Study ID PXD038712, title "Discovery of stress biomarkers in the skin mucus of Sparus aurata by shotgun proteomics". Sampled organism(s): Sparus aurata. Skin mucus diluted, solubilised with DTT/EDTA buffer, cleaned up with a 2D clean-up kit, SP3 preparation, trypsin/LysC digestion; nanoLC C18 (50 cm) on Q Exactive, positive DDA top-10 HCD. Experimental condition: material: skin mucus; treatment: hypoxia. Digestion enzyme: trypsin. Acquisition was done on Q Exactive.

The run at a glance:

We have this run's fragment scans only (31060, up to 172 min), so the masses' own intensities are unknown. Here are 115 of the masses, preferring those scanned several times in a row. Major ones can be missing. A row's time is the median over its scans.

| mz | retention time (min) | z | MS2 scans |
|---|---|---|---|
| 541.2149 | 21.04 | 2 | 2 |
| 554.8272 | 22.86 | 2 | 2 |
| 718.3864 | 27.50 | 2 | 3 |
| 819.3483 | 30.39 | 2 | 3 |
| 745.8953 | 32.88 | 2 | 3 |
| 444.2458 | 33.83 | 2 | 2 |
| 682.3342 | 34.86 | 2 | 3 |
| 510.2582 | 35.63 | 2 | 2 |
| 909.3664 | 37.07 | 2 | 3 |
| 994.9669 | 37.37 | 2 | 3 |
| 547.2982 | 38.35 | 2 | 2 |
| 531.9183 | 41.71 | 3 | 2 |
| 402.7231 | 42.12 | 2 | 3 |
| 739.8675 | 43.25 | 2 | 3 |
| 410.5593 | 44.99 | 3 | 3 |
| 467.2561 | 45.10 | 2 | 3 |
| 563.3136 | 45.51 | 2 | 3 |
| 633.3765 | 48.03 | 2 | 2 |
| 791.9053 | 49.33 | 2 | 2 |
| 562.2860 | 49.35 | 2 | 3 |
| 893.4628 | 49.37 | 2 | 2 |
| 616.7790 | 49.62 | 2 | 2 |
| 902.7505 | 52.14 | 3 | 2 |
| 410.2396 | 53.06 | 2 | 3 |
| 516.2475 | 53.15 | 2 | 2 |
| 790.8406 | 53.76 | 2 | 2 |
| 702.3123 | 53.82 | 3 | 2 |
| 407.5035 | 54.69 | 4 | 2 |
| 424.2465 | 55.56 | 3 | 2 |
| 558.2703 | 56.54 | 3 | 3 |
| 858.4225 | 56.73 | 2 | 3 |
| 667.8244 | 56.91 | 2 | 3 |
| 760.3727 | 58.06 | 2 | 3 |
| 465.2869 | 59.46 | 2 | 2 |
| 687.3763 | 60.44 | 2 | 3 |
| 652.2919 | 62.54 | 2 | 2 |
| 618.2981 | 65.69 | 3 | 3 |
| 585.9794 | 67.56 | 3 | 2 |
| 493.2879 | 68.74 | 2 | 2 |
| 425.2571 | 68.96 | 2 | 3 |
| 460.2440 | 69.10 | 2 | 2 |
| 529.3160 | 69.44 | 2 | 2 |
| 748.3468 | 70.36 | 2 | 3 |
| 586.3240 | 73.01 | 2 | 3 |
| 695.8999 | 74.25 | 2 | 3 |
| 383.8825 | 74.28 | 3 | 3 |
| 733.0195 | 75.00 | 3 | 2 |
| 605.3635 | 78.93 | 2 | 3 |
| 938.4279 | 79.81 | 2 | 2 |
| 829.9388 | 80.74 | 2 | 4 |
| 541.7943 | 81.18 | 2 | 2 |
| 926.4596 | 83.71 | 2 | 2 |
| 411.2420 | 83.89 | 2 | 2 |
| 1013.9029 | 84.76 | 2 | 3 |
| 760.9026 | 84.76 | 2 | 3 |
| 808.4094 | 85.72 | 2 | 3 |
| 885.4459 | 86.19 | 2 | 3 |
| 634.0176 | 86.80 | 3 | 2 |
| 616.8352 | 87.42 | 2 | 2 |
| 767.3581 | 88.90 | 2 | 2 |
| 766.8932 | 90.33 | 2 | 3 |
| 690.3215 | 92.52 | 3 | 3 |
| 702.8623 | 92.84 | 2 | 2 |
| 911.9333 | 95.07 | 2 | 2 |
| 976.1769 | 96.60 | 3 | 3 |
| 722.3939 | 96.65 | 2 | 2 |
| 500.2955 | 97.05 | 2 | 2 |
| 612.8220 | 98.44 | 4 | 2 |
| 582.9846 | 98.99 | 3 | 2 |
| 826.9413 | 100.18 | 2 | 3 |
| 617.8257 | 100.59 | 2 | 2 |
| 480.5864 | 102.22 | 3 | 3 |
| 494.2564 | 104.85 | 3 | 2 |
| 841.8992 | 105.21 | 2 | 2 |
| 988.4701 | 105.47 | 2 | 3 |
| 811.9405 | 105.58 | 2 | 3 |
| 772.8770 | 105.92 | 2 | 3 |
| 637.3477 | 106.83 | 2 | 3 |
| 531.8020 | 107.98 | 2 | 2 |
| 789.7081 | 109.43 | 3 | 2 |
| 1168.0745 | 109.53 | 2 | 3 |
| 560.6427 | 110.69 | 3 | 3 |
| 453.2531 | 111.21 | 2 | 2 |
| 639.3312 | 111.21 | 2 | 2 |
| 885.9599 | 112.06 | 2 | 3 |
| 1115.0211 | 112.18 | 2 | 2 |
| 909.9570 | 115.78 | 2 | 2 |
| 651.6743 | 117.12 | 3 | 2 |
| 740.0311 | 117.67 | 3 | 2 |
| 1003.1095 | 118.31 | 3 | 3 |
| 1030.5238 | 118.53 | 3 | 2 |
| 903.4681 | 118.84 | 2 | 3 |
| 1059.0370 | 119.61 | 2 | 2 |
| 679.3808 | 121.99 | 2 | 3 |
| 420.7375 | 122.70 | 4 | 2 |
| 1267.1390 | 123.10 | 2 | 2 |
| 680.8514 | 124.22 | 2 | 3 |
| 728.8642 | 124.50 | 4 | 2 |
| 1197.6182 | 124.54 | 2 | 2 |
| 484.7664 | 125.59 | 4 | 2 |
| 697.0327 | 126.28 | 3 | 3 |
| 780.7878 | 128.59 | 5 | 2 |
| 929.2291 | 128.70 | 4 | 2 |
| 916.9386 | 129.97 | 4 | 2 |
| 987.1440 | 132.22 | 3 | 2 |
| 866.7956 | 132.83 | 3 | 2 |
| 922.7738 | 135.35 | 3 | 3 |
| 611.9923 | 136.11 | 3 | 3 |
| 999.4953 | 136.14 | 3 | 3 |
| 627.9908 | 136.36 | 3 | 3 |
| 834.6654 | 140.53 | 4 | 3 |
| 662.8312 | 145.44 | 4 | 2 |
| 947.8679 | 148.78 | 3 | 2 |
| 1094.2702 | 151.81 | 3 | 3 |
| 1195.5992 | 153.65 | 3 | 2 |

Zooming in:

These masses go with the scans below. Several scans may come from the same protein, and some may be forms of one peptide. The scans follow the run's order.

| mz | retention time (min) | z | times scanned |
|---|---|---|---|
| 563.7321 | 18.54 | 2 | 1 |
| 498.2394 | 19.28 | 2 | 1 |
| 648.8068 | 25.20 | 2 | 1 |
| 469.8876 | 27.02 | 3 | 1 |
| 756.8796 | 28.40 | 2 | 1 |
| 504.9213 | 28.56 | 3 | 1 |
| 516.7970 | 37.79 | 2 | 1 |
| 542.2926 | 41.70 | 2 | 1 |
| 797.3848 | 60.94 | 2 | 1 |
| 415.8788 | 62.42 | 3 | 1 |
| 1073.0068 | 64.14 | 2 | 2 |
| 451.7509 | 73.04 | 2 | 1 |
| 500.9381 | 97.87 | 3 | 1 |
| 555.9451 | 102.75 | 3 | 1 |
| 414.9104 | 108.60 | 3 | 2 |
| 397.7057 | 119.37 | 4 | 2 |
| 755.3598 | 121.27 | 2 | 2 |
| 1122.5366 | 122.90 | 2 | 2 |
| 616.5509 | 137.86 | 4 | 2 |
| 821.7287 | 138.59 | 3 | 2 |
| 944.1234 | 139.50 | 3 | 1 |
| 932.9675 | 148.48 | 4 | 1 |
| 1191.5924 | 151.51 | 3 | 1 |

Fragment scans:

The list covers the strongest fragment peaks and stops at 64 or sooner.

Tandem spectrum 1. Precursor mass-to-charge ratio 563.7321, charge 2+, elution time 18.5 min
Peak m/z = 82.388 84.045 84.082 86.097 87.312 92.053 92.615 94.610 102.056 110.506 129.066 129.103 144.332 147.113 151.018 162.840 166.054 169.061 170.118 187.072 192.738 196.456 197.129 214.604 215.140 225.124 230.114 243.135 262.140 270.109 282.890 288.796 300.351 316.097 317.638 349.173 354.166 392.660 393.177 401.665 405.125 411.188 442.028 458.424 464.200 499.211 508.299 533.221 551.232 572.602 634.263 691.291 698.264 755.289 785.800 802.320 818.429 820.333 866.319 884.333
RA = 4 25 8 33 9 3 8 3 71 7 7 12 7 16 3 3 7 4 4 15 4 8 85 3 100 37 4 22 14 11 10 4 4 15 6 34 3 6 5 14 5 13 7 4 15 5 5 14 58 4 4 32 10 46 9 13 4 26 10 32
Explained peaks: 147.113 -> y(1) +K, 262.140 -> y(2) +D, 349.173 -> y(3) +S, 464.200 -> y(4) +D, 551.232 -> y(5) +S, 698.264 -> y(6) +M[Oxidation], 755.289 -> y(7) +G, 884.333 -> y(8) +E, 499.211 -> y(9)^2+ +L, 243.135 -> b(2) +EL, 129.103 -> y(1)-H2O, 533.221 -> y(5)-H2O, 691.291 -> y(7)-CH4SO, 820.333 -> y(8)-CH4SO, 866.319 -> y(8)-H2O, 225.124 -> b(2)-H2O, 354.166 -> b(3)-H2O, 411.188 -> b(4)-H2O, 102.056 -> a(1), 215.140 -> a(2), 169.061 -> int(EG-H2O), 187.072 -> int(EG), 405.125 -> int(SDSD), 84.045 -> imm E-H2O, 84.082 -> imm K-NH3, 86.097 -> imm L/I
Rank 1: ELEGM[Oxidation]SDSDK (prob. 0.99)
From: Desmoplakin b (LOC115591463, A0A671W225)

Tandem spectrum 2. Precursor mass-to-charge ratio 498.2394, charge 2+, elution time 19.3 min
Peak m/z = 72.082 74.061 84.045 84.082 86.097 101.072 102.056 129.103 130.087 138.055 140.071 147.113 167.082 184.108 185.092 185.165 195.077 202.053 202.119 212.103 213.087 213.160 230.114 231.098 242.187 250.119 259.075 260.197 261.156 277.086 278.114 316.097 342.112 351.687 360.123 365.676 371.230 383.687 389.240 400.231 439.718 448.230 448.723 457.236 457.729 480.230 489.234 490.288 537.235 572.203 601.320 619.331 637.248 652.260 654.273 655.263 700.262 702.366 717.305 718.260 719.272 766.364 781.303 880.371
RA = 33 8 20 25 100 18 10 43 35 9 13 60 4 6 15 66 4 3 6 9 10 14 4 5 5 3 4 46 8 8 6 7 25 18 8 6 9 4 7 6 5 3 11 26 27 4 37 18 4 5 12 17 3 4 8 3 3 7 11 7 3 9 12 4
Explained peaks: 147.113 -> y(1) +K, 260.197 -> y(2) +L, 389.240 -> y(3) +E, 490.288 -> y(4) +T, 619.331 -> y(5) +E, 766.364 -> y(6) +M[Oxidation], 383.687 -> y(6)^2+, 230.114 -> b(2) +QT, 129.103 -> y(1)-H2O, 130.087 -> y(1)-NH3, 242.187 -> y(2)-H2O, 371.230 -> y(3)-H2O, 601.320 -> y(5)-H2O, 702.366 -> y(6)-CH4SO, 351.687 -> y(6)-CH4SO^2+, 212.103 -> b(2)-H2O, 213.087 -> b(2)-NH3, 360.123 -> b(3)-NH3, 101.072 -> a(1), 202.119 -> a(2), 489.234 -> prec-H2O^2+, 231.098 -> int(ET), 259.075 -> int(M[Oxidation]E-H2O), 277.086 -> int(M[Oxidation]E), 74.061 -> imm T, 84.045 -> imm E-H2O, 84.082 -> imm K-NH3, 86.097 -> imm L/I, 102.056 -> imm E
Rank 1: QTM[Oxidation]ETELK (prob. 0.99)
From: Desmoplakin b (LOC115591463, A0A671W225)

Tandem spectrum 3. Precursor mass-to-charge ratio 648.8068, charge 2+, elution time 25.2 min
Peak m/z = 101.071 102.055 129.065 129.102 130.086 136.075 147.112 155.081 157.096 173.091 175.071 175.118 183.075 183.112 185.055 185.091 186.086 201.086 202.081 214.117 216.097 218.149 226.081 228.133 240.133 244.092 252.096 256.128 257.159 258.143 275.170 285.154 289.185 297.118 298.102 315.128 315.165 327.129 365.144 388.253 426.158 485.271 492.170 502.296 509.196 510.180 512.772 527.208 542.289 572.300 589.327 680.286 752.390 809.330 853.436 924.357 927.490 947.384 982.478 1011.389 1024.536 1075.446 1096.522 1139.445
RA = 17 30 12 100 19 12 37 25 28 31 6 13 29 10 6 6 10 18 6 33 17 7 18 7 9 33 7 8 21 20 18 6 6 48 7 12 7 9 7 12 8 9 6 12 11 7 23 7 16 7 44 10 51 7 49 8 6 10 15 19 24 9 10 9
Explained peaks: 147.112 -> y(1) +K, 275.170 -> y(2) +Q, 388.253 -> y(3) +L, 502.296 -> y(4) +N, 589.327 -> y(5) +S, 752.390 -> y(6) +Y, 853.436 -> y(7) +T, 982.478 -> y(8) +E, 1096.522 -> y(9) +N, 201.086 -> b(2) +EA, 315.128 -> b(3) +N, 129.102 -> y(1)-H2O, 130.086 -> y(1)-NH3, 257.159 -> y(2)-H2O, 258.143 -> y(2)-NH3, 485.271 -> y(4)-NH3, 572.300 -> y(5)-NH3, 183.075 -> b(2)-H2O, 297.118 -> b(3)-H2O, 298.102 -> b(3)-NH3, 426.158 -> b(4)-H2O, 527.208 -> b(5)-H2O, 102.055 -> a(1), 173.091 -> a(2), 186.086 -> int(AN), 202.081 -> int(SN), 216.097 -> int(NE-CO), 226.081 -> int(NE-H2O), 228.133 -> int(NL), 244.092 -> int(NE), 315.165 -> int(SNL), 365.144 -> int(YSN), 101.071 -> imm Q, 136.075 -> imm Y
Rank 1: EANETYSNLQK (prob. 0.99)
From: Desmoplakin b (LOC115591463, A0A671W225)
Probably mixed in: GVGASDEEM[Oxidation]DAAK, charge 2, m/z 648.27; its peaks: 157.096 -> b(2), 214.117 -> b(3), 218.149 -> y(2), 285.154 -> b(4), 289.185 -> y(3), 680.286 -> y(6), 809.330 -> y(7), 924.357 -> y(8), 1011.389 -> y(9), 1139.445 -> y(11)

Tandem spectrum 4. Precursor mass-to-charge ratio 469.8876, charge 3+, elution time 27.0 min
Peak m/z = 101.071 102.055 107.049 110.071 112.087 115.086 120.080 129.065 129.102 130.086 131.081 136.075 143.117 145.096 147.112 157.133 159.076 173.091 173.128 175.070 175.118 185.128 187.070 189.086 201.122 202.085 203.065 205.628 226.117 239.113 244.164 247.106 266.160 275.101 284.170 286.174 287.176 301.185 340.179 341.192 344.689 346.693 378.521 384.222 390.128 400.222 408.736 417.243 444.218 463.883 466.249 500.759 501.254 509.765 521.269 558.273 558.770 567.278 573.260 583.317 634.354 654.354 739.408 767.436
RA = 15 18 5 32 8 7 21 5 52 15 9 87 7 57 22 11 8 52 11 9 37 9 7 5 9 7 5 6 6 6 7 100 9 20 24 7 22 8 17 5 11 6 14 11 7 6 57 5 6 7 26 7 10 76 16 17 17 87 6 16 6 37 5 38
Explained peaks: 175.118 -> y(1) +R, 417.243 -> y(3) +LE, 287.176 -> y(4)^2+ +R, 344.689 -> y(5)^2+ +D, 408.736 -> y(6)^2+ +K, 466.249 -> y(7)^2+ +D, 509.765 -> y(8)^2+ +S, 340.179 -> y(8)^3+, 567.278 -> y(9)^2+ +D, 378.521 -> y(9)^3+, 275.101 -> b(2) +[Gln->pyro-Glu]-QY, 390.128 -> b(3) +D, 500.759 -> y(8)-H2O^2+, 501.254 -> y(8)-NH3^2+, 558.273 -> y(9)-H2O^2+, 558.770 -> y(9)-NH3^2+, 247.106 -> a(2), 463.883 -> prec-H2O^3+, 175.070 -> int(DS-CO), 203.065 -> int(DS), 101.071 -> imm Q, 102.055 -> imm E, 112.087 -> imm R-NH3, 136.075 -> imm Y
Rank 1: [Gln->pyro-Glu]-QYDSDKDRLER (prob. 0.99)
From: Desmoplakin b (LOC115591463, A0A671W225)

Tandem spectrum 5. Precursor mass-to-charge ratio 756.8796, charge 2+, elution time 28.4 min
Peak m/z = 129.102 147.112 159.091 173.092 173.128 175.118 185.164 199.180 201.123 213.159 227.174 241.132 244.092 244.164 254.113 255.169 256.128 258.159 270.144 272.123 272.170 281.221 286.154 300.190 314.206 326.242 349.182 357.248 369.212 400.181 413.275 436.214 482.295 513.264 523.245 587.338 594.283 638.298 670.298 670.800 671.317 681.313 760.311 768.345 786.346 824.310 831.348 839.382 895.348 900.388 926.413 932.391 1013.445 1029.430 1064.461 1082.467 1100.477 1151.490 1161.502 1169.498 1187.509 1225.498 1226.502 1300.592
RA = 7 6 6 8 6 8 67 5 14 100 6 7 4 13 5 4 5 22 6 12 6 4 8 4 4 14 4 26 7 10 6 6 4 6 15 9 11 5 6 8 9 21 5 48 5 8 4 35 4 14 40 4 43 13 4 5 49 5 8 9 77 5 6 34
Explained peaks: 175.118 -> y(1) +R, 349.182 -> y(3) +SS, 436.214 -> y(4) +S, 523.245 -> y(5) +S, 594.283 -> y(6) +A, 681.313 -> y(7) +S, 768.345 -> y(8) +S, 839.382 -> y(9) +A, 926.413 -> y(10) +S, 1013.445 -> y(11) +S, 1100.477 -> y(12) +S, 1187.509 -> y(13) +S, 1300.592 -> y(14) +L, 213.159 -> b(2) +VL, 326.242 -> b(3) +L, 413.275 -> b(4) +S, 587.338 -> b(6) +SS, 1082.467 -> y(12)-H2O, 1169.498 -> y(13)-H2O, 482.295 -> b(5)-H2O, 185.164 -> a(2), 173.128 -> int(LS-CO), 199.180 -> int(LL-CO), 201.123 -> int(LS), 227.174 -> int(LL), 314.206 -> int(LLS)
Rank 1: VLLSSSSASSASSSSR (prob. 0.99)
From: Desmoplakin b (LOC115591463, A0A671W225)

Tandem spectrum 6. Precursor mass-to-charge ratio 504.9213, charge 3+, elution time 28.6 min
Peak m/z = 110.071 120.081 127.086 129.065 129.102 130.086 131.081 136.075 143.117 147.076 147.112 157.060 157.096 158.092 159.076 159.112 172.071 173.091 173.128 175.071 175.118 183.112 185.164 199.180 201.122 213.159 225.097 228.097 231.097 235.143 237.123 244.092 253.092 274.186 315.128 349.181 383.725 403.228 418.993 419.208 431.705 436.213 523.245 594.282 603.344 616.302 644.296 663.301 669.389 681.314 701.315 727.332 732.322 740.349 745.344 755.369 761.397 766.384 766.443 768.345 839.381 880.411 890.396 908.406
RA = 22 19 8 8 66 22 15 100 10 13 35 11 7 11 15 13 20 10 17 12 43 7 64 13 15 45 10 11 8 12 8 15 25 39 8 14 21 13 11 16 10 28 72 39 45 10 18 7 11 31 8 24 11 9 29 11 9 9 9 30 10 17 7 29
The same neutral mass as scan 5, in a different charge state and at about the same time. Shared peaks include that scan's y(1), y(3), y(4), y(5), y(6), y(7), y(8) and y(9).
Explained peaks: 175.118 -> y(1) +R, 349.181 -> y(3) +SS, 436.213 -> y(4) +S, 523.245 -> y(5) +S, 594.282 -> y(6) +A, 681.314 -> y(7) +S, 768.345 -> y(8) +S, 839.381 -> y(9) +A, 213.159 -> b(2) +VL, 158.092 -> y(1)-NH3, 663.301 -> y(7)-H2O, 908.406 -> y(10)-H2O, 185.164 -> a(2)
Rank 1: VLLSSSSASSASSSSR (prob. 0.99)
From: Desmoplakin b (LOC115591463, A0A671W225)

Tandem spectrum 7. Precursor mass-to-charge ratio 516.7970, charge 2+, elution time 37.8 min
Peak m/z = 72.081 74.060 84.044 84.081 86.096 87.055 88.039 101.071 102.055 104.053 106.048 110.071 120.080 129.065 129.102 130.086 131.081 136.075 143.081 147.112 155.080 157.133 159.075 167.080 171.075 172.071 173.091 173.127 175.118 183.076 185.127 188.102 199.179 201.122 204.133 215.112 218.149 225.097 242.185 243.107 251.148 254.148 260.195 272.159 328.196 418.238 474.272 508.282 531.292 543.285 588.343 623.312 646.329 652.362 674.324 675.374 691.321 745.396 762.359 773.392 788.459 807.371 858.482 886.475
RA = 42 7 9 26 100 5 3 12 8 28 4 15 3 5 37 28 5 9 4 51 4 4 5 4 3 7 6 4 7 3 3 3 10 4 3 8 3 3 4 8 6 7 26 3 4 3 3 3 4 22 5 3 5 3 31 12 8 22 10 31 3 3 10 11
Explained peaks: 147.112 -> y(1) +K, 260.195 -> y(2) +L, 543.285 -> b(5), 674.324 -> b(6) +M, 773.392 -> b(7) +V, 886.475 -> b(8) +L, 129.102 -> y(1)-H2O, 130.086 -> y(1)-NH3, 242.185 -> y(2)-H2O, 646.329 -> a(6), 745.396 -> a(7), 858.482 -> a(8), 508.282 -> prec-NH3^2+, 131.081 -> int(GT-CO), 159.075 -> int(GT), 173.127 -> int(TV-CO), 201.122 -> int(TV), 72.081 -> imm V, 74.060 -> imm T, 84.044 -> imm E-H2O, 84.081 -> imm K-NH3, 86.096 -> imm L/I, 102.055 -> imm E, 104.053 -> imm M
Rank 1: RGTVEMVLK (prob. 0.99)
From: Desmoplakin b (LOC115591463, A0A671W225)

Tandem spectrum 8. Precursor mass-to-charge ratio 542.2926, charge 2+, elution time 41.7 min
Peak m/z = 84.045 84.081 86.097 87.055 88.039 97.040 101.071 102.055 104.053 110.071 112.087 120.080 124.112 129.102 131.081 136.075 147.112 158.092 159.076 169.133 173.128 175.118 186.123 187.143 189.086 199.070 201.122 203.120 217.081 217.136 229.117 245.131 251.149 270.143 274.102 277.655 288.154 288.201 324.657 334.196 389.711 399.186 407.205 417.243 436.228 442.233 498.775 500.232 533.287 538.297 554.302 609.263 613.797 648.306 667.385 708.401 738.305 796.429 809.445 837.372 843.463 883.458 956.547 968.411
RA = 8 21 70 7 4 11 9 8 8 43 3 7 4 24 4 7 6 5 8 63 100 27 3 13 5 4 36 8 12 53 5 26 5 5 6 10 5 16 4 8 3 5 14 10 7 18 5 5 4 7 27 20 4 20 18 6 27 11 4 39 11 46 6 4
Explained peaks: 175.118 -> y(1) +R, 288.201 -> y(2) +L, 417.243 -> y(3) +E, 554.302 -> y(4) +H, 277.655 -> y(4)^2+, 667.385 -> y(5) +L, 334.196 -> y(5)^2+, 796.429 -> y(6) +E, 883.458 -> y(7) +S, 442.233 -> y(7)^2+, 498.775 -> y(8)^2+ +L, 201.122 -> b(2) +SL, 288.154 -> b(3) +S, 158.092 -> y(1)-NH3, 389.711 -> y(6)-H2O^2+, 270.143 -> b(3)-H2O, 399.186 -> b(4)-H2O, 173.128 -> a(2), 533.287 -> prec-H2O^2+, 189.086 -> int(SE-CO), 199.070 -> int(SE-H2O), 217.081 -> int(SE), 251.149 -> int(LH), 84.045 -> imm E-H2O, 86.097 -> imm L/I, 102.055 -> imm E, 110.071 -> imm H, 112.087 -> imm R-NH3
Rank 1: SLSELHELR (prob. 0.99)
From: Desmoplakin b (LOC115591463, A0A671W225)

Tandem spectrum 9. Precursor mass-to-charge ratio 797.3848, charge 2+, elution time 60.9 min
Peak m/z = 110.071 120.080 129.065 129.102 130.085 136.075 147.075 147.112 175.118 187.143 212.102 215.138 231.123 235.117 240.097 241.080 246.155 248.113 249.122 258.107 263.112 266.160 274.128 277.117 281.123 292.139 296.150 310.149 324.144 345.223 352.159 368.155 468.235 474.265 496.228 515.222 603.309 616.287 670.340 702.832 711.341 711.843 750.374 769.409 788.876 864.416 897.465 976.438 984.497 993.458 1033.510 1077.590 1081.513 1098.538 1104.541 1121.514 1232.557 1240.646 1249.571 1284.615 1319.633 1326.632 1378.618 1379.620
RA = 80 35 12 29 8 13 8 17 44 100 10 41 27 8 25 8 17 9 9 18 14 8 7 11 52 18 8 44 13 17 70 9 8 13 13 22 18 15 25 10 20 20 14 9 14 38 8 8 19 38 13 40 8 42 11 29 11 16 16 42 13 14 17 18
Explained peaks: 175.118 -> y(1) +R, 670.340 -> y(6), 769.409 -> y(7) +V, 897.465 -> y(8) +Q, 984.497 -> y(9) +S, 1098.538 -> y(10) +N, 1284.615 -> y(11) +W, 711.341 -> y(12)^2+ +H, 310.149 -> b(3) +ATH, 496.228 -> b(4) +W, 1081.513 -> y(10)-NH3, 702.832 -> y(12)-NH3^2+, 292.139 -> b(3)-H2O, 468.235 -> a(4), 788.876 -> prec-NH3^2+, 212.102 -> int(GGP), 110.071 -> imm H, 120.080 -> imm F, 711.843 -> y(12)^2+ iso1
Rank 1: ATHWNSQVGGPFHR (prob. 0.99)
From: Desmoplakin b (LOC115591463, A0A671W225)

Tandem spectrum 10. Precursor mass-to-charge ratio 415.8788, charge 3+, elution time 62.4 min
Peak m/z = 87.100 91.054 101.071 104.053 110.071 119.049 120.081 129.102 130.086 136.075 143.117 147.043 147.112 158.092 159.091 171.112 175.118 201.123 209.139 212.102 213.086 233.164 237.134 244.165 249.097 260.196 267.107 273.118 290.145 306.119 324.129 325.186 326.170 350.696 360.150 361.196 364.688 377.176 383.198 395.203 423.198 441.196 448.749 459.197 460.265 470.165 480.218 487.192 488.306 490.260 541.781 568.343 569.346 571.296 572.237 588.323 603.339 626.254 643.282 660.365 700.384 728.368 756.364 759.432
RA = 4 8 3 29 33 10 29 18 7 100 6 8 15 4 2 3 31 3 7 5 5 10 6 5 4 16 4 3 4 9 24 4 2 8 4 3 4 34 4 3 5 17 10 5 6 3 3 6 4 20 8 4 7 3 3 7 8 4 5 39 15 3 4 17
Explained peaks: 175.118 -> y(1) +R, 290.145 -> y(2) +D, 377.176 -> y(3) +S, 490.260 -> y(4) +L, 603.339 -> y(5) +L, 660.365 -> y(6) +G, 759.432 -> y(7) +V, 448.749 -> y(8)^2+ +H, 541.781 -> y(10)^2+ +GE, 487.192 -> b(4), 643.282 -> b(6) +VG, 756.364 -> b(7) +L, 158.092 -> y(1)-NH3, 273.118 -> y(2)-NH3, 360.150 -> y(3)-NH3, 459.197 -> a(4), 728.368 -> a(7), 143.117 -> int(GL-CO), 171.112 -> int(GL), 201.123 -> int(LS), 209.139 -> int(HV-CO), 237.134 -> int(HV), 249.097 -> int(EH-H2O), 267.107 -> int(EH), 306.119 -> int(GEH-H2O), 324.129 -> int(GEH), 423.198 -> int(GEHV), 110.071 -> imm H, 136.075 -> imm Y
Rank 1: YGEHVGLLSDR (prob. 0.99)
From: Desmoplakin b (LOC115591463, A0A671W225)

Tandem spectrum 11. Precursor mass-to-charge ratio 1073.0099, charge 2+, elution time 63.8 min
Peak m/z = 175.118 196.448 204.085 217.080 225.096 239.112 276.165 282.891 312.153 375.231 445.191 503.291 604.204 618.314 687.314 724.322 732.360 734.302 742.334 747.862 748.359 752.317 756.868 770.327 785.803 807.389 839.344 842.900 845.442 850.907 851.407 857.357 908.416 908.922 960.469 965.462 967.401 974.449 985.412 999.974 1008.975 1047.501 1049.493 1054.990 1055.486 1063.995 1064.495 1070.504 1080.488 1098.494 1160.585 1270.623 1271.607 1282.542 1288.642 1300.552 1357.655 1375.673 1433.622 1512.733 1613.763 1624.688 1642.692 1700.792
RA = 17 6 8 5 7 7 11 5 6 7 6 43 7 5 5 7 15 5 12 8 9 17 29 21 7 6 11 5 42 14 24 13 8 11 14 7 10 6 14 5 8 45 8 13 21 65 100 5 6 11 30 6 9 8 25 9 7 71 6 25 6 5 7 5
Explained peaks: 175.118 -> y(1) +R, 276.165 -> y(2) +T, 375.231 -> y(3) +V, 503.291 -> y(4) +Q, 618.314 -> y(5) +D, 732.360 -> y(6) +N, 845.442 -> y(7) +L, 960.469 -> y(8) +D, 1047.501 -> y(9) +S, 1160.585 -> y(10) +L, 1288.642 -> y(11) +Q, 1375.673 -> y(12) +S, 1512.733 -> y(13) +H, 756.868 -> y(13)^2+, 1613.763 -> y(14) +T, 807.389 -> y(14)^2+, 1700.792 -> y(15) +S, 850.907 -> y(15)^2+, 908.416 -> y(16)^2+ +D, 217.080 -> b(2) +ES, 445.191 -> b(4) +LD, 770.327 -> b(7) +STH, 857.357 -> b(8) +S, 985.412 -> b(9) +Q, 1098.494 -> b(10) +L, 1300.552 -> b(12) +SD, 1642.692 -> b(15) +LND, 1270.623 -> y(11)-H2O, 1271.607 -> y(11)-NH3, 1357.655 -> y(12)-H2O, 747.862 -> y(13)-H2O^2+, 748.359 -> y(13)-NH3^2+, 999.974 -> y(18)-NH3^2+, 312.153 -> b(3)-H2O, 752.317 -> b(7)-H2O, 839.344 -> b(8)-H2O, 967.401 -> b(9)-H2O, 1080.488 -> b(10)-H2O, 1282.542 -> b(12)-H2O, 1624.688 -> b(15)-H2O, 742.334 -> a(7), 1070.504 -> a(10), 1063.995 -> prec-H2O^2+, 1064.495 -> prec-NH3^2+, 225.096 -> int(HS), 239.112 -> int(TH), 851.407 -> y(15)^2+ iso1, 908.922 -> y(16)^2+ iso1
Rank 1: ESLDSTHSQLSDLNDQVTR (prob. 0.99)
From: Desmoplakin b (LOC115591463, A0A671W225)

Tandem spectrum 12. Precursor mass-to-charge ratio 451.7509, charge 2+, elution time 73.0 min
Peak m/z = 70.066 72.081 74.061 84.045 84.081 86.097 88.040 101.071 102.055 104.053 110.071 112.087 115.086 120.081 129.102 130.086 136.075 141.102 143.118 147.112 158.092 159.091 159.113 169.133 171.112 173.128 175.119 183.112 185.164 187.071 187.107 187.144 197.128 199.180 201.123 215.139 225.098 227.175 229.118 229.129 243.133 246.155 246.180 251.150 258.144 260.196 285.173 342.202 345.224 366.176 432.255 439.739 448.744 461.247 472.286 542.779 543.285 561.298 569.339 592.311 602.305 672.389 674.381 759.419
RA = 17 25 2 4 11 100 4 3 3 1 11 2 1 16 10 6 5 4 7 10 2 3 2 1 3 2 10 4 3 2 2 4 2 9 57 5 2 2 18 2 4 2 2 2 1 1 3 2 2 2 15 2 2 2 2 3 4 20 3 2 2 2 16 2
Explained peaks: 175.119 -> y(1) +R, 246.155 -> y(2) +A, 345.224 -> y(3) +V, 432.255 -> y(4) +S, 561.298 -> y(5) +E, 674.381 -> y(6) +L, 229.118 -> b(2) +DL, 342.202 -> b(3) +L, 158.092 -> y(1)-NH3, 229.129 -> y(2)-NH3, 543.285 -> y(5)-H2O, 88.040 -> a(1), 201.123 -> a(2), 143.118 -> int(VA-CO), 159.113 -> int(SV-CO), 171.112 -> int(VA), 187.107 -> int(SV), 199.180 -> int(LL-CO), 215.139 -> int(LE-CO), 227.175 -> int(LL), 243.133 -> int(LE), 258.144 -> int(SVA), 72.081 -> imm V, 84.045 -> imm E-H2O, 86.097 -> imm L/I, 102.055 -> imm E, 112.087 -> imm R-NH3
Rank 1: DLLESVAR (prob. 0.99)
From: Desmoplakin b (LOC115591463, A0A671W225)

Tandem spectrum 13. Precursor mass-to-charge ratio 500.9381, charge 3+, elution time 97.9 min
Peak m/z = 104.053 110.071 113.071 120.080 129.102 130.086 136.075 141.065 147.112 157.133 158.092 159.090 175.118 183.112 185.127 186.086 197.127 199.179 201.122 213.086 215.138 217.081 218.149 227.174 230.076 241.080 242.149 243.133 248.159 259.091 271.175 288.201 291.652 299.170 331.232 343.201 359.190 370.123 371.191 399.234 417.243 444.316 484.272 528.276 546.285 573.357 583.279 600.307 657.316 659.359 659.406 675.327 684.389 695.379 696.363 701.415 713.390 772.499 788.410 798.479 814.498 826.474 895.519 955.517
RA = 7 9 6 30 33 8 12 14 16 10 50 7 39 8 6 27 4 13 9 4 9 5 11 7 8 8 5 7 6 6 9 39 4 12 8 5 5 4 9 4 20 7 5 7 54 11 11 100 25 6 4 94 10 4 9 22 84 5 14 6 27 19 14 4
Explained peaks: 175.118 -> y(1) +R, 288.201 -> y(2) +L, 417.243 -> y(3) +E, 546.285 -> y(4) +E, 675.327 -> y(5) +E, 788.410 -> y(6) +L, 600.307 -> b(5), 713.390 -> b(6) +L, 826.474 -> b(7) +L, 955.517 -> b(8) +E, 158.092 -> y(1)-NH3, 271.175 -> y(2)-NH3, 399.234 -> y(3)-H2O, 528.276 -> y(4)-H2O, 657.316 -> y(5)-H2O, 583.279 -> b(5)-NH3, 291.652 -> b(5)-H2O^2+, 695.379 -> b(6)-H2O, 696.363 -> b(6)-NH3, 798.479 -> a(7), 199.179 -> int(LL-CO), 215.138 -> int(LE-CO), 227.174 -> int(LL), 241.080 -> int(EE-H2O), 243.133 -> int(LE), 259.091 -> int(EE)
Rank 1: NTRIDLLEEELR (prob. 0.99)
From: Desmoplakin b (LOC115591463, A0A671W225)
Probably mixed in: NALQELLAK, charge 2, m/z 500.30; its peaks: 147.112 -> y(1), 186.086 -> b(2), 218.149 -> y(2), 299.170 -> b(3), 331.232 -> y(3), 444.316 -> y(4), 573.357 -> y(5), 701.415 -> y(6), 814.498 -> y(7)

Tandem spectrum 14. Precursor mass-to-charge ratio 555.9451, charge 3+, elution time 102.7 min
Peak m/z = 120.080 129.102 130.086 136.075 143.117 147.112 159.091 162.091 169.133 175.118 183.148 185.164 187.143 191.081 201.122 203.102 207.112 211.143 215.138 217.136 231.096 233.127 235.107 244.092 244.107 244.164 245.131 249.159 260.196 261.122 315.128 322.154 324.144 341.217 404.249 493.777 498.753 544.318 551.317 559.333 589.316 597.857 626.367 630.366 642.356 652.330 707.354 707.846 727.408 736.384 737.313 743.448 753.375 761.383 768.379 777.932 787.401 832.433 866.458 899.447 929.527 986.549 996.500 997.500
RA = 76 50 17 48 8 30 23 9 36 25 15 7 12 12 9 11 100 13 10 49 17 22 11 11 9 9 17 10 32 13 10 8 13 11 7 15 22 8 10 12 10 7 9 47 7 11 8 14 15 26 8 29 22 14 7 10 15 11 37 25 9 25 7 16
Explained peaks: 175.118 -> y(1) +R, 559.333 -> y(4) +QQK, 630.366 -> y(5) +A, 743.448 -> y(6) +I, 929.527 -> y(7) +W, 986.549 -> y(8) +G, 493.777 -> y(8)^2+, 652.330 -> y(11)^2+ +DAM, 235.107 -> b(2) +SF, 707.354 -> y(12)-H2O^2+, 707.846 -> y(12)-NH3^2+, 207.112 -> a(2), 315.128 -> int(QDA), 120.080 -> imm F, 159.091 -> imm W
Rank 1: SFQDAMGWIAQQKR (prob. 0.99)
From: Desmoplakin b (LOC115591463, A0A671W225)

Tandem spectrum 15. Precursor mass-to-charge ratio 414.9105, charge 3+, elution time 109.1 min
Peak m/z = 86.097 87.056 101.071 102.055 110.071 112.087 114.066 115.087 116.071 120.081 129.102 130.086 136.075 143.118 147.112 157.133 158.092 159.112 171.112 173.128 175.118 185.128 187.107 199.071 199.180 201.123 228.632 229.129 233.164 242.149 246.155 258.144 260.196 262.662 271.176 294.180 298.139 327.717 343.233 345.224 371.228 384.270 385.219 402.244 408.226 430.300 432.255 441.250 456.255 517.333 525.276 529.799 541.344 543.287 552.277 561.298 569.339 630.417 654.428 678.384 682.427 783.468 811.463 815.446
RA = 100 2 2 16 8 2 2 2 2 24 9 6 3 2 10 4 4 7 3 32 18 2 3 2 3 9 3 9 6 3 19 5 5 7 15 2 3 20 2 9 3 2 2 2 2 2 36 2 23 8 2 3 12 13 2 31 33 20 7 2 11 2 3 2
Relative to scan 12, the neutral mass is about 340.22 Da heavier. The peaks in common include scan 12's y(1), y(2), y(3), y(4) and y(5). Moved by the same mass: that scan's b(2) to 569.339 (b(5) here), b(3) to 682.427 (b(6) here).
Explained peaks: 175.118 -> y(1) +R, 246.155 -> y(2) +A, 345.224 -> y(3) +V, 432.255 -> y(4) +S, 561.298 -> y(5) +E, 529.799 -> y(9)^2+, 185.128 -> b(2) +AL, 456.255 -> b(4) +RD, 228.632 -> b(4)^2+, 569.339 -> b(5) +L, 682.427 -> b(6) +L, 811.463 -> b(7) +E, 158.092 -> y(1)-NH3, 229.129 -> y(2)-NH3, 543.287 -> y(5)-H2O, 157.133 -> a(2), 541.344 -> a(5), 654.428 -> a(6), 783.468 -> a(7), 143.118 -> int(VA-CO), 159.112 -> int(SV-CO), 171.112 -> int(VA), 187.107 -> int(SV), 258.144 -> int(SVA), 385.219 -> int(LRD), 86.097 -> imm L/I, 102.055 -> imm E, 112.087 -> imm R-NH3
Rank 1: ALRDLLESVAR (prob. 0.99)
From: Desmoplakin b (LOC115591463, A0A671W225)

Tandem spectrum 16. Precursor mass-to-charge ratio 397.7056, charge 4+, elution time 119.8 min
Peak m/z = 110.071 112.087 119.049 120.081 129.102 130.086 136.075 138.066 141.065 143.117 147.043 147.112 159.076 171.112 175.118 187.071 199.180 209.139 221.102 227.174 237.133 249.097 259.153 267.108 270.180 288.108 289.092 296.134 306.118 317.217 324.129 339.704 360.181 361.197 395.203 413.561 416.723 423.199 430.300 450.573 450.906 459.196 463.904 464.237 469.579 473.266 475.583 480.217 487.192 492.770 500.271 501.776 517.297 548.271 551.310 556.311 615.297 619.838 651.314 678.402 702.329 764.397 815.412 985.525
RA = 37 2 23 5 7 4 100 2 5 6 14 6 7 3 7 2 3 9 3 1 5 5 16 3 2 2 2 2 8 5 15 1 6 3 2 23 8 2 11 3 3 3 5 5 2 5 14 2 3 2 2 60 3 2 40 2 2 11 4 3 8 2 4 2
Against scan 10, the neutral mass is about 342.18 Da heavier. Shared peaks include scan 10's b(4) and y(1). Moved by the same mass, divided by the ion's charge: that scan's y(8)^2+ to 619.838 (y(10)^2+ here).
Explained peaks: 175.118 -> y(1) +R, 361.197 -> y(2) +W, 517.297 -> y(3) +R, 259.153 -> y(3)^2+, 360.181 -> y(5)^2+ +SD, 416.723 -> y(6)^2+ +L, 473.266 -> y(7)^2+ +L, 501.776 -> y(8)^2+ +G, 551.310 -> y(9)^2+ +V, 619.838 -> y(10)^2+ +H, 413.561 -> y(10)^3+, 475.583 -> y(12)^3+ +GE, 487.192 -> b(4), 500.271 -> y(3)-NH3, 615.297 -> y(4)-NH3, 702.329 -> y(5)-NH3, 815.412 -> y(6)-NH3, 985.525 -> y(8)-NH3, 492.770 -> y(8)-H2O^2+, 459.196 -> a(4), 143.117 -> int(GL-CO), 159.076 -> int(GE-CO), 171.112 -> int(GL), 187.071 -> int(GE), 199.180 -> int(LL-CO), 209.139 -> int(HV-CO), 227.174 -> int(LL), 237.133 -> int(HV), 249.097 -> int(EH-H2O), 267.108 -> int(EH), 270.180 -> int(VGL), 306.118 -> int(GEH-H2O), 324.129 -> int(GEH), 423.199 -> int(GEHV), 110.071 -> imm H, 112.087 -> imm R-NH3, 136.075 -> imm Y
Rank 1: YGEHVGLLSDRWR (prob. 0.99)
From: Desmoplakin b (LOC115591463, A0A671W225)
Probably mixed in: MKLDYILGLK, charge 3, m/z 398.57; its peaks: 147.112 -> y(1), 317.217 -> y(3), 430.300 -> y(4), 651.314 -> b(5), 764.397 -> b(6)

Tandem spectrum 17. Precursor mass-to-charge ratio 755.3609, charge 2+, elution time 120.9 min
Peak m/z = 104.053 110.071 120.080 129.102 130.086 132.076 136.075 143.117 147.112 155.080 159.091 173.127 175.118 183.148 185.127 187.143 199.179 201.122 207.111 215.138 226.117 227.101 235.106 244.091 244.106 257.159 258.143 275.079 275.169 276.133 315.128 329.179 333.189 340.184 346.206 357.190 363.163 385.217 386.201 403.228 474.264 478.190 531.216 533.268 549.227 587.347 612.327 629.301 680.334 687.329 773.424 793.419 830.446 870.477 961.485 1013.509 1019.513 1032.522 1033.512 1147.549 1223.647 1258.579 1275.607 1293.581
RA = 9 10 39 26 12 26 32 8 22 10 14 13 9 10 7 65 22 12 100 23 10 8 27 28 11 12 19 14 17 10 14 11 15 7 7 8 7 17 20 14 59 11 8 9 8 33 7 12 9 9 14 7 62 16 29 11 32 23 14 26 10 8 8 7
Compared with scan 14, this peptide measures about 156.11 Da lighter. The peaks in common include that scan's b(2). Moved by the same mass: that scan's y(4) to 403.228 (y(3) here), y(5) to 474.264 (y(4) here), y(6) to 587.347 (y(5) here), y(7) to 773.424 (y(6) here), y(8) to 830.446 (y(7) here).
Explained peaks: 147.112 -> y(1) +K, 275.169 -> y(2) +Q, 403.228 -> y(3) +Q, 474.264 -> y(4) +A, 587.347 -> y(5) +I, 773.424 -> y(6) +W, 830.446 -> y(7) +G, 961.485 -> y(8) +M, 1032.522 -> y(9) +A, 1147.549 -> y(10) +D, 1275.607 -> y(11) +Q, 235.106 -> b(2) +SF, 363.163 -> b(3) +Q, 478.190 -> b(4) +D, 549.227 -> b(5) +A, 129.102 -> y(1)-H2O, 130.086 -> y(1)-NH3, 257.159 -> y(2)-H2O, 258.143 -> y(2)-NH3, 385.217 -> y(3)-H2O, 386.201 -> y(3)-NH3, 1258.579 -> y(11)-NH3, 629.301 -> y(11)-H2O^2+, 531.216 -> b(5)-H2O, 207.111 -> a(2), 185.127 -> int(IA), 244.091 -> int(QD), 244.106 -> int(GW), 276.133 -> int(FQ), 315.128 -> int(QDA), 357.190 -> int(GWI), 104.053 -> imm M, 120.080 -> imm F, 159.091 -> imm W
Rank 1: SFQDAMGWIAQQK (prob. 0.99)
From: Desmoplakin b (LOC115591463, A0A671W225)

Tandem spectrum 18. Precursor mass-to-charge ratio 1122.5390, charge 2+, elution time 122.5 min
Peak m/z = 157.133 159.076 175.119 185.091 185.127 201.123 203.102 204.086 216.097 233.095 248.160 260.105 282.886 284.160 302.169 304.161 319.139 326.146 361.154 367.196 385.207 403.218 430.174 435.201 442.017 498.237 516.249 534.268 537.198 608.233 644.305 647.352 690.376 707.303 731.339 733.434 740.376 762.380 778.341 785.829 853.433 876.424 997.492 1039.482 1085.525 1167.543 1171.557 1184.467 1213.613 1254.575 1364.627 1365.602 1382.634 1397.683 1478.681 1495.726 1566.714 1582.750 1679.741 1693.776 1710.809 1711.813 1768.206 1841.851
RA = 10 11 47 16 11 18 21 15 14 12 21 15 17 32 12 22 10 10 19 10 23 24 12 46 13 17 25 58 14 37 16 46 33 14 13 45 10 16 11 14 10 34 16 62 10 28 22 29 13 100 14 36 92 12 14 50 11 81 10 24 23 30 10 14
Explained peaks: 175.119 -> y(1) +R, 304.161 -> y(2) +E, 435.201 -> y(3) +M, 647.352 -> y(5) +IV, 762.380 -> y(6) +D, 876.424 -> y(7) +N, 1039.482 -> y(8) +Y, 1167.543 -> y(9) +Q, 1254.575 -> y(10) +S, 1382.634 -> y(11) +Q, 1495.726 -> y(12) +I, 1582.750 -> y(13) +S, 1841.851 -> y(15) +MQ, 203.102 -> b(2) +TT, 302.169 -> b(3) +V, 403.218 -> b(4) +T, 1710.809 -> b(15), 1364.627 -> y(11)-H2O, 1365.602 -> y(11)-NH3, 1478.681 -> y(12)-NH3, 185.091 -> b(2)-H2O, 284.160 -> b(3)-H2O, 385.207 -> b(4)-H2O, 516.249 -> b(5)-H2O, 644.305 -> b(6)-H2O, 731.339 -> b(7)-H2O, 1693.776 -> b(15)-NH3, 201.123 -> int(TV), 216.097 -> int(QS), 233.095 -> int(TM), 260.105 -> int(MQ), 361.154 -> int(TMQ), 1711.813 -> b(15) iso1
Rank 1: TTVTMQSIQSQYNDIVMER (prob. 0.99)
From: Desmoplakin b (LOC115591463, A0A671W225)

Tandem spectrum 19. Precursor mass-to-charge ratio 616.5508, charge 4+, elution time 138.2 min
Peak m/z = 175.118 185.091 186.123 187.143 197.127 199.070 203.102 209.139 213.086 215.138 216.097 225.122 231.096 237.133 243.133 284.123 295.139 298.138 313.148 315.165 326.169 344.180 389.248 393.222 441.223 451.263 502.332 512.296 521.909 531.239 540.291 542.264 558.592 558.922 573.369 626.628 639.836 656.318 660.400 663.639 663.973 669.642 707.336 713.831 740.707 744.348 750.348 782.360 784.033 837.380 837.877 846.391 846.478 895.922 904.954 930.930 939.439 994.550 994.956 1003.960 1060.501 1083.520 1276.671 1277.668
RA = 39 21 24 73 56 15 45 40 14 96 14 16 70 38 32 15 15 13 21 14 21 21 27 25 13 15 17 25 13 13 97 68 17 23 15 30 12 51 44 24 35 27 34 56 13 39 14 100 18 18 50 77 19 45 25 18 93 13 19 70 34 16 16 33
Explained peaks: 175.118 -> y(1) +R, 451.263 -> y(3) +YL, 1083.520 -> y(8), 542.264 -> y(8)^2+, 656.318 -> y(10)^2+ +ID, 713.831 -> y(11)^2+ +D, 782.360 -> y(12)^2+ +H, 521.909 -> y(12)^3+, 846.391 -> y(13)^2+ +Q, 895.922 -> y(14)^2+ +V, 939.439 -> y(15)^2+ +S, 626.628 -> y(15)^3+, 1003.960 -> y(16)^2+ +E, 669.642 -> y(16)^3+, 1060.501 -> y(17)^2+ +L, 707.336 -> y(17)^3+, 750.348 -> y(18)^3+ +E, 784.033 -> y(19)^3+ +T, 215.138 -> b(2) +IT, 344.180 -> b(3) +E, 837.380 -> y(13)-H2O^2+, 837.877 -> y(13)-NH3^2+, 930.930 -> y(15)-NH3^2+, 994.956 -> y(16)-H2O^2+, 197.127 -> b(2)-H2O, 326.169 -> b(3)-H2O, 187.143 -> a(2), 203.102 -> int(TE-CO), 213.086 -> int(TE-H2O), 225.122 -> int(EL-H2O), 231.096 -> int(TE), 243.133 -> int(EL), 315.165 -> int(SVQ)
Rank 1: ITELESVQHDIDSMREEYLR (prob. 0.99)
From: Desmoplakin b (LOC115591463, A0A671W225)
Probably mixed in: HVVGFLGGSPSQVSEGKEPADFWSALGGKK, charge 5, m/z 615.12; its peaks: 237.133 -> b(2), 389.248 -> y(4), 393.222 -> b(4), 502.332 -> y(5), 540.291 -> b(5), 573.369 -> y(6), 660.400 -> y(7), 846.478 -> y(8)

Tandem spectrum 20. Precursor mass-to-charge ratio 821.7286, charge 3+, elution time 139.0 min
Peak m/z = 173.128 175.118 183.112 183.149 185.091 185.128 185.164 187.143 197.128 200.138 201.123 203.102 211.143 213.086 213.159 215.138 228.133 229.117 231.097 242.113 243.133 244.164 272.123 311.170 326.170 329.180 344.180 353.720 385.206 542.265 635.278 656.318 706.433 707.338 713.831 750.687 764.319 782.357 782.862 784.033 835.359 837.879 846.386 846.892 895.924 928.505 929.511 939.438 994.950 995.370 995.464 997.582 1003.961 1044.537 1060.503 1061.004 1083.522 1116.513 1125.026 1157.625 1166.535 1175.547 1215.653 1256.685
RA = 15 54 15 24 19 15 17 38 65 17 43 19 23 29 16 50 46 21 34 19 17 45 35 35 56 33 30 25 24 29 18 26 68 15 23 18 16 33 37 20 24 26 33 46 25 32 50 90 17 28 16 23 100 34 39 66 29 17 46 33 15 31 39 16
The same neutral mass as scan 19, in a different charge state. Shared peaks include scan 19's y(12)^2+, y(13)^2+, y(14)^2+, y(15)^2+, y(16)^2+, y(17)^2+, y(17)^3+ and y(19)^3+.
Explained peaks: 175.118 -> y(1) +R, 1083.522 -> y(8), 542.265 -> y(8)^2+, 656.318 -> y(10)^2+ +ID, 713.831 -> y(11)^2+ +D, 782.357 -> y(12)^2+ +H, 846.386 -> y(13)^2+ +Q, 895.924 -> y(14)^2+ +V, 939.438 -> y(15)^2+ +S, 1003.961 -> y(16)^2+ +E, 1060.503 -> y(17)^2+ +L, 707.338 -> y(17)^3+, 1125.026 -> y(18)^2+ +E, 1175.547 -> y(19)^2+ +T, 784.033 -> y(19)^3+, 215.138 -> b(2) +IT, 344.180 -> b(3) +E, 837.879 -> y(13)-NH3^2+, 994.950 -> y(16)-H2O^2+, 1116.513 -> y(18)-NH3^2+, 1166.535 -> y(19)-H2O^2+, 197.128 -> b(2)-H2O, 326.170 -> b(3)-H2O, 187.143 -> a(2), 200.138 -> int(VQ-CO), 201.123 -> int(DI-CO), 203.102 -> int(TE-CO), 213.086 -> int(TE-H2O), 228.133 -> int(VQ), 229.117 -> int(DI), 231.097 -> int(TE), 243.133 -> int(EL), 782.862 -> y(12)^2+ iso1, 846.892 -> y(13)^2+ iso1, 1061.004 -> y(17)^2+ iso1
Rank 1: ITELESVQHDIDSMREEYLR (prob. 0.99)
From: Desmoplakin b (LOC115591463, A0A671W225)

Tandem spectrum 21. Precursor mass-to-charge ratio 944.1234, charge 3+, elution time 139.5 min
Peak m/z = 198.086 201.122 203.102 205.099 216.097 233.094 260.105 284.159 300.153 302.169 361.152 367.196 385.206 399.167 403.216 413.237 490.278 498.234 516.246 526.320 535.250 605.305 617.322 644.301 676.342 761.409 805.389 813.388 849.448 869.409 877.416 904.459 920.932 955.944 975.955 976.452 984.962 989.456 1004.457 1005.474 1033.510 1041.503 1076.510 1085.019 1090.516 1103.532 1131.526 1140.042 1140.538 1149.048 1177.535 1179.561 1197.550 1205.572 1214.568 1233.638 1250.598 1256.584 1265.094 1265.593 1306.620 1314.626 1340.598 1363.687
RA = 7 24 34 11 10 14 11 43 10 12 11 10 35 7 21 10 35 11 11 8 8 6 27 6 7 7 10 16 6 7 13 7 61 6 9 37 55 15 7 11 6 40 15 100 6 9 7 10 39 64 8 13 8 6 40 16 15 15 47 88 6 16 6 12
Against scan 18, this peptide measures about 586.28 Da heavier. Shared peaks include that scan's b(2), b(3) and b(4). Shifted by that mass: that scan's y(1) to 761.409 (y(6) here), y(5) to 1233.638 (y(10) here).
Explained peaks: 490.278 -> y(4), 605.305 -> y(5) +D, 761.409 -> y(6) +R, 1233.638 -> y(10), 617.322 -> y(10)^2+, 813.388 -> y(13)^2+ +YND, 877.416 -> y(14)^2+ +Q, 920.932 -> y(15)^2+ +S, 984.962 -> y(16)^2+ +Q, 1041.503 -> y(17)^2+ +I, 1085.019 -> y(18)^2+ +S, 1149.048 -> y(19)^2+ +Q, 1214.568 -> y(20)^2+ +M, 1265.094 -> y(21)^2+ +T, 1314.626 -> y(22)^2+ +V, 203.102 -> b(2) +TT, 302.169 -> b(3) +V, 403.216 -> b(4) +T, 1205.572 -> b(11), 1004.457 -> y(8)-NH3, 1103.532 -> y(9)-NH3, 975.955 -> y(16)-H2O^2+, 976.452 -> y(16)-NH3^2+, 1076.510 -> y(18)-NH3^2+, 1140.042 -> y(19)-H2O^2+, 1140.538 -> y(19)-NH3^2+, 1256.584 -> y(21)-NH3^2+, 284.159 -> b(3)-H2O, 385.206 -> b(4)-H2O, 516.246 -> b(5)-H2O, 644.301 -> b(6)-H2O, 1197.550 -> b(21)-H2O^2+, 198.086 -> int(QS-H2O), 201.122 -> int(TV), 205.099 -> int(TM-CO), 216.097 -> int(QS), 233.094 -> int(TM), 260.105 -> int(MQ), 300.153 -> int(DAL), 361.152 -> int(TMQ), 1265.593 -> y(21)^2+ iso1
Rank 1: TTVTMQSIQSQYNDIVMERDALMR (prob. 0.99)
From: Desmoplakin b (LOC115591463, A0A671W225)

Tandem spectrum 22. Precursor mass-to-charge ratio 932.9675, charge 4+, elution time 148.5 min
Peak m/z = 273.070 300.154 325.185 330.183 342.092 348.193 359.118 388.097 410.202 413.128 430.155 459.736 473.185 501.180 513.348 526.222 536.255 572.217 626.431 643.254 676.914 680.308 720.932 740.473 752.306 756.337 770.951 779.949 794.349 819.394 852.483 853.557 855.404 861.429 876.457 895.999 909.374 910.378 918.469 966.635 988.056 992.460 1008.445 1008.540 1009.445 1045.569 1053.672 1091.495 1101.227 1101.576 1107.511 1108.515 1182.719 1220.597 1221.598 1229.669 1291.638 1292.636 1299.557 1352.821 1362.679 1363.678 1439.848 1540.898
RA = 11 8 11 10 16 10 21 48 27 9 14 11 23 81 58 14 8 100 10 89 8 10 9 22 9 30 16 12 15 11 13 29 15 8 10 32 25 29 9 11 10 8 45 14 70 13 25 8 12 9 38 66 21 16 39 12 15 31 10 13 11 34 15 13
Explained peaks: 513.348 -> y(4), 626.431 -> y(5) +I, 740.473 -> y(6) +N, 853.557 -> y(7) +L, 966.635 -> y(8) +L, 1053.672 -> y(9) +S, 1182.719 -> y(10) +E, 1352.821 -> y(12) +GL, 676.914 -> y(12)^2+, 1439.848 -> y(13) +S, 1540.898 -> y(14) +T, 770.951 -> y(14)^2+, 852.483 -> y(15)^2+ +Y, 895.999 -> y(16)^2+ +S, 988.056 -> y(18)^2+ +LA, 1045.569 -> y(19)^2+ +D, 359.118 -> b(3) +DNE, 430.155 -> b(4) +A, 342.092 -> b(3)-NH3, 413.128 -> b(4)-NH3, 300.154 -> int(DLA), 325.185 -> int(NIP)
Rank 1: DNEAC[Carbamidomethyl]VNSIKDYETDLASYTSGLESLLNIPIKR (prob. 0.99)
From: Desmoplakin b (LOC115591463, A0A671W225)

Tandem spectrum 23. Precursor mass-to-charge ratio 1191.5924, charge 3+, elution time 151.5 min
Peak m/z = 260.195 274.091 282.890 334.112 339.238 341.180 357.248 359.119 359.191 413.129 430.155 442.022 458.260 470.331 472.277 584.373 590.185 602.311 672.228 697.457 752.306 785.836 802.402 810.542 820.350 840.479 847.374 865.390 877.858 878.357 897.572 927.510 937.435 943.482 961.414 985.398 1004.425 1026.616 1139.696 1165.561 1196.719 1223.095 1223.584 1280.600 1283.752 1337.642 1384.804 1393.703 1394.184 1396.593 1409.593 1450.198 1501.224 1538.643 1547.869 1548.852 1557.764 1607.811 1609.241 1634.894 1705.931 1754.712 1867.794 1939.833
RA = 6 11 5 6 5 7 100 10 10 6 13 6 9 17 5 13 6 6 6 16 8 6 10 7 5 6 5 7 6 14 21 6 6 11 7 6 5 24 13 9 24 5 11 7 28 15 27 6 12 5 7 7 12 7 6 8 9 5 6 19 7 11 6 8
Against scan 22, the neutral mass is about 156.09 Da lighter. The peaks in common include scan 22's b(3) and b(4). Shifted by that mass: that scan's y(7) to 697.457 (y(6) here), y(8) to 810.542 (y(7) here), y(9) to 897.572 (y(8) here), y(10) to 1026.616 (y(9) here), y(12) to 1196.719 (y(11) here).
Explained peaks: 260.195 -> y(2) +IK, 357.248 -> y(3) +P, 470.331 -> y(4) +I, 584.373 -> y(5) +N, 697.457 -> y(6) +L, 810.542 -> y(7) +L, 897.572 -> y(8) +S, 1026.616 -> y(9) +E, 1139.696 -> y(10) +L, 1196.719 -> y(11) +G, 1283.752 -> y(12) +S, 1384.804 -> y(13) +T, 1547.869 -> y(14) +Y, 1634.894 -> y(15) +S, 1705.931 -> y(16) +A, 1607.811 -> y(29)^2+, 359.119 -> b(3) +DNE, 430.155 -> b(4) +A, 590.185 -> b(5) +C[Carbamidomethyl], 1409.593 -> b(12), 1538.643 -> b(13) +E, 820.350 -> b(14)^2+ +T, 1754.712 -> b(15) +D, 877.858 -> b(15)^2+, 1867.794 -> b(16) +L, 339.238 -> y(3)-H2O, 413.129 -> b(4)-NH3, 672.228 -> b(6)-NH3, 985.398 -> b(9)-H2O, 961.414 -> b(17)-NH3^2+, 1004.425 -> b(18)-H2O^2+, 359.191 -> int(TSGL)
Rank 1: DNEAC[Carbamidomethyl]VNSIKDYETDLASYTSGLESLLNIPIK (prob. 0.90)
From: Desmoplakin b (LOC115591463, A0A671W225)

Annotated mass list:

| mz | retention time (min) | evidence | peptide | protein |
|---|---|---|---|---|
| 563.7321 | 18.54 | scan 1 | ELEGM[Oxidation]SDSDK | Desmoplakin b (A0A671W225) |
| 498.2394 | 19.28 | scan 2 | QTM[Oxidation]ETELK | Desmoplakin b (A0A671W225) |
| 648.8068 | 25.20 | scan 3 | EANETYSNLQK | Desmoplakin b (A0A671W225) |
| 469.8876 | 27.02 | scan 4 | [Gln->pyro-Glu]-QYDSDKDRLER | Desmoplakin b (A0A671W225) |
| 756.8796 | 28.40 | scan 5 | VLLSSSSASSASSSSR | Desmoplakin b (A0A671W225) |
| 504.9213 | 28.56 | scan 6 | VLLSSSSASSASSSSR | Desmoplakin b (A0A671W225) |
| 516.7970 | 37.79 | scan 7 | RGTVEMVLK | Desmoplakin b (A0A671W225) |
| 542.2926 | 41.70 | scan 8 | SLSELHELR | Desmoplakin b (A0A671W225) |
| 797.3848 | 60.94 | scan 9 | ATHWNSQVGGPFHR | Desmoplakin b (A0A671W225) |
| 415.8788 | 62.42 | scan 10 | YGEHVGLLSDR | Desmoplakin b (A0A671W225) |
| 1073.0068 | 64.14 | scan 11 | ESLDSTHSQLSDLNDQVTR | Desmoplakin b (A0A671W225) |
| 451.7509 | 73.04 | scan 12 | DLLESVAR | Desmoplakin b (A0A671W225) |
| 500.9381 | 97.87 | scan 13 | NTRIDLLEEELR | Desmoplakin b (A0A671W225) |
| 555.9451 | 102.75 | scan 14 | SFQDAMGWIAQQKR | Desmoplakin b (A0A671W225) |
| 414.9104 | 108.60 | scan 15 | ALRDLLESVAR | Desmoplakin b (A0A671W225) |
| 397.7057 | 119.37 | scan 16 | YGEHVGLLSDRWR | Desmoplakin b (A0A671W225) |
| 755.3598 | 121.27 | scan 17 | SFQDAMGWIAQQK | Desmoplakin b (A0A671W225) |
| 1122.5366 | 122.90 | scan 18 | TTVTMQSIQSQYNDIVMER | Desmoplakin b (A0A671W225) |
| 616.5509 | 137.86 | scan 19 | ITELESVQHDIDSMREEYLR | Desmoplakin b (A0A671W225) |
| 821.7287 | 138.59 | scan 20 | ITELESVQHDIDSMREEYLR | Desmoplakin b (A0A671W225) |
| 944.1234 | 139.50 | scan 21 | TTVTMQSIQSQYNDIVMERDALMR | Desmoplakin b (A0A671W225) |
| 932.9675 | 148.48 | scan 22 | DNEAC[Carbamidomethyl]VNSIKDYETDLASYTSGLESLLNIPIKR | Desmoplakin b (A0A671W225) |
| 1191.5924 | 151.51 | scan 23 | DNEAC[Carbamidomethyl]VNSIKDYETDLASYTSGLESLLNIPIK | Desmoplakin b (A0A671W225) |

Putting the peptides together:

- Scans 1, 2, 3, 4, 5, 6, 7, 8, 9, 10, 11, 12, 13, 14, 15, 16, 17, 18, 19, 20, 21, 22 and 23: 21 peptides of Desmoplakin b (LOC115591463, A0A671W225). These scans cover residues 209-222, 410-420, 743-767, 797-816, 824-833, 864-874, 930-943, 951-963, 1036-1077, 1126-1137, 1190-1208, 1290-1313, 1376-1386 and 1428-1435 of its 4676 residues.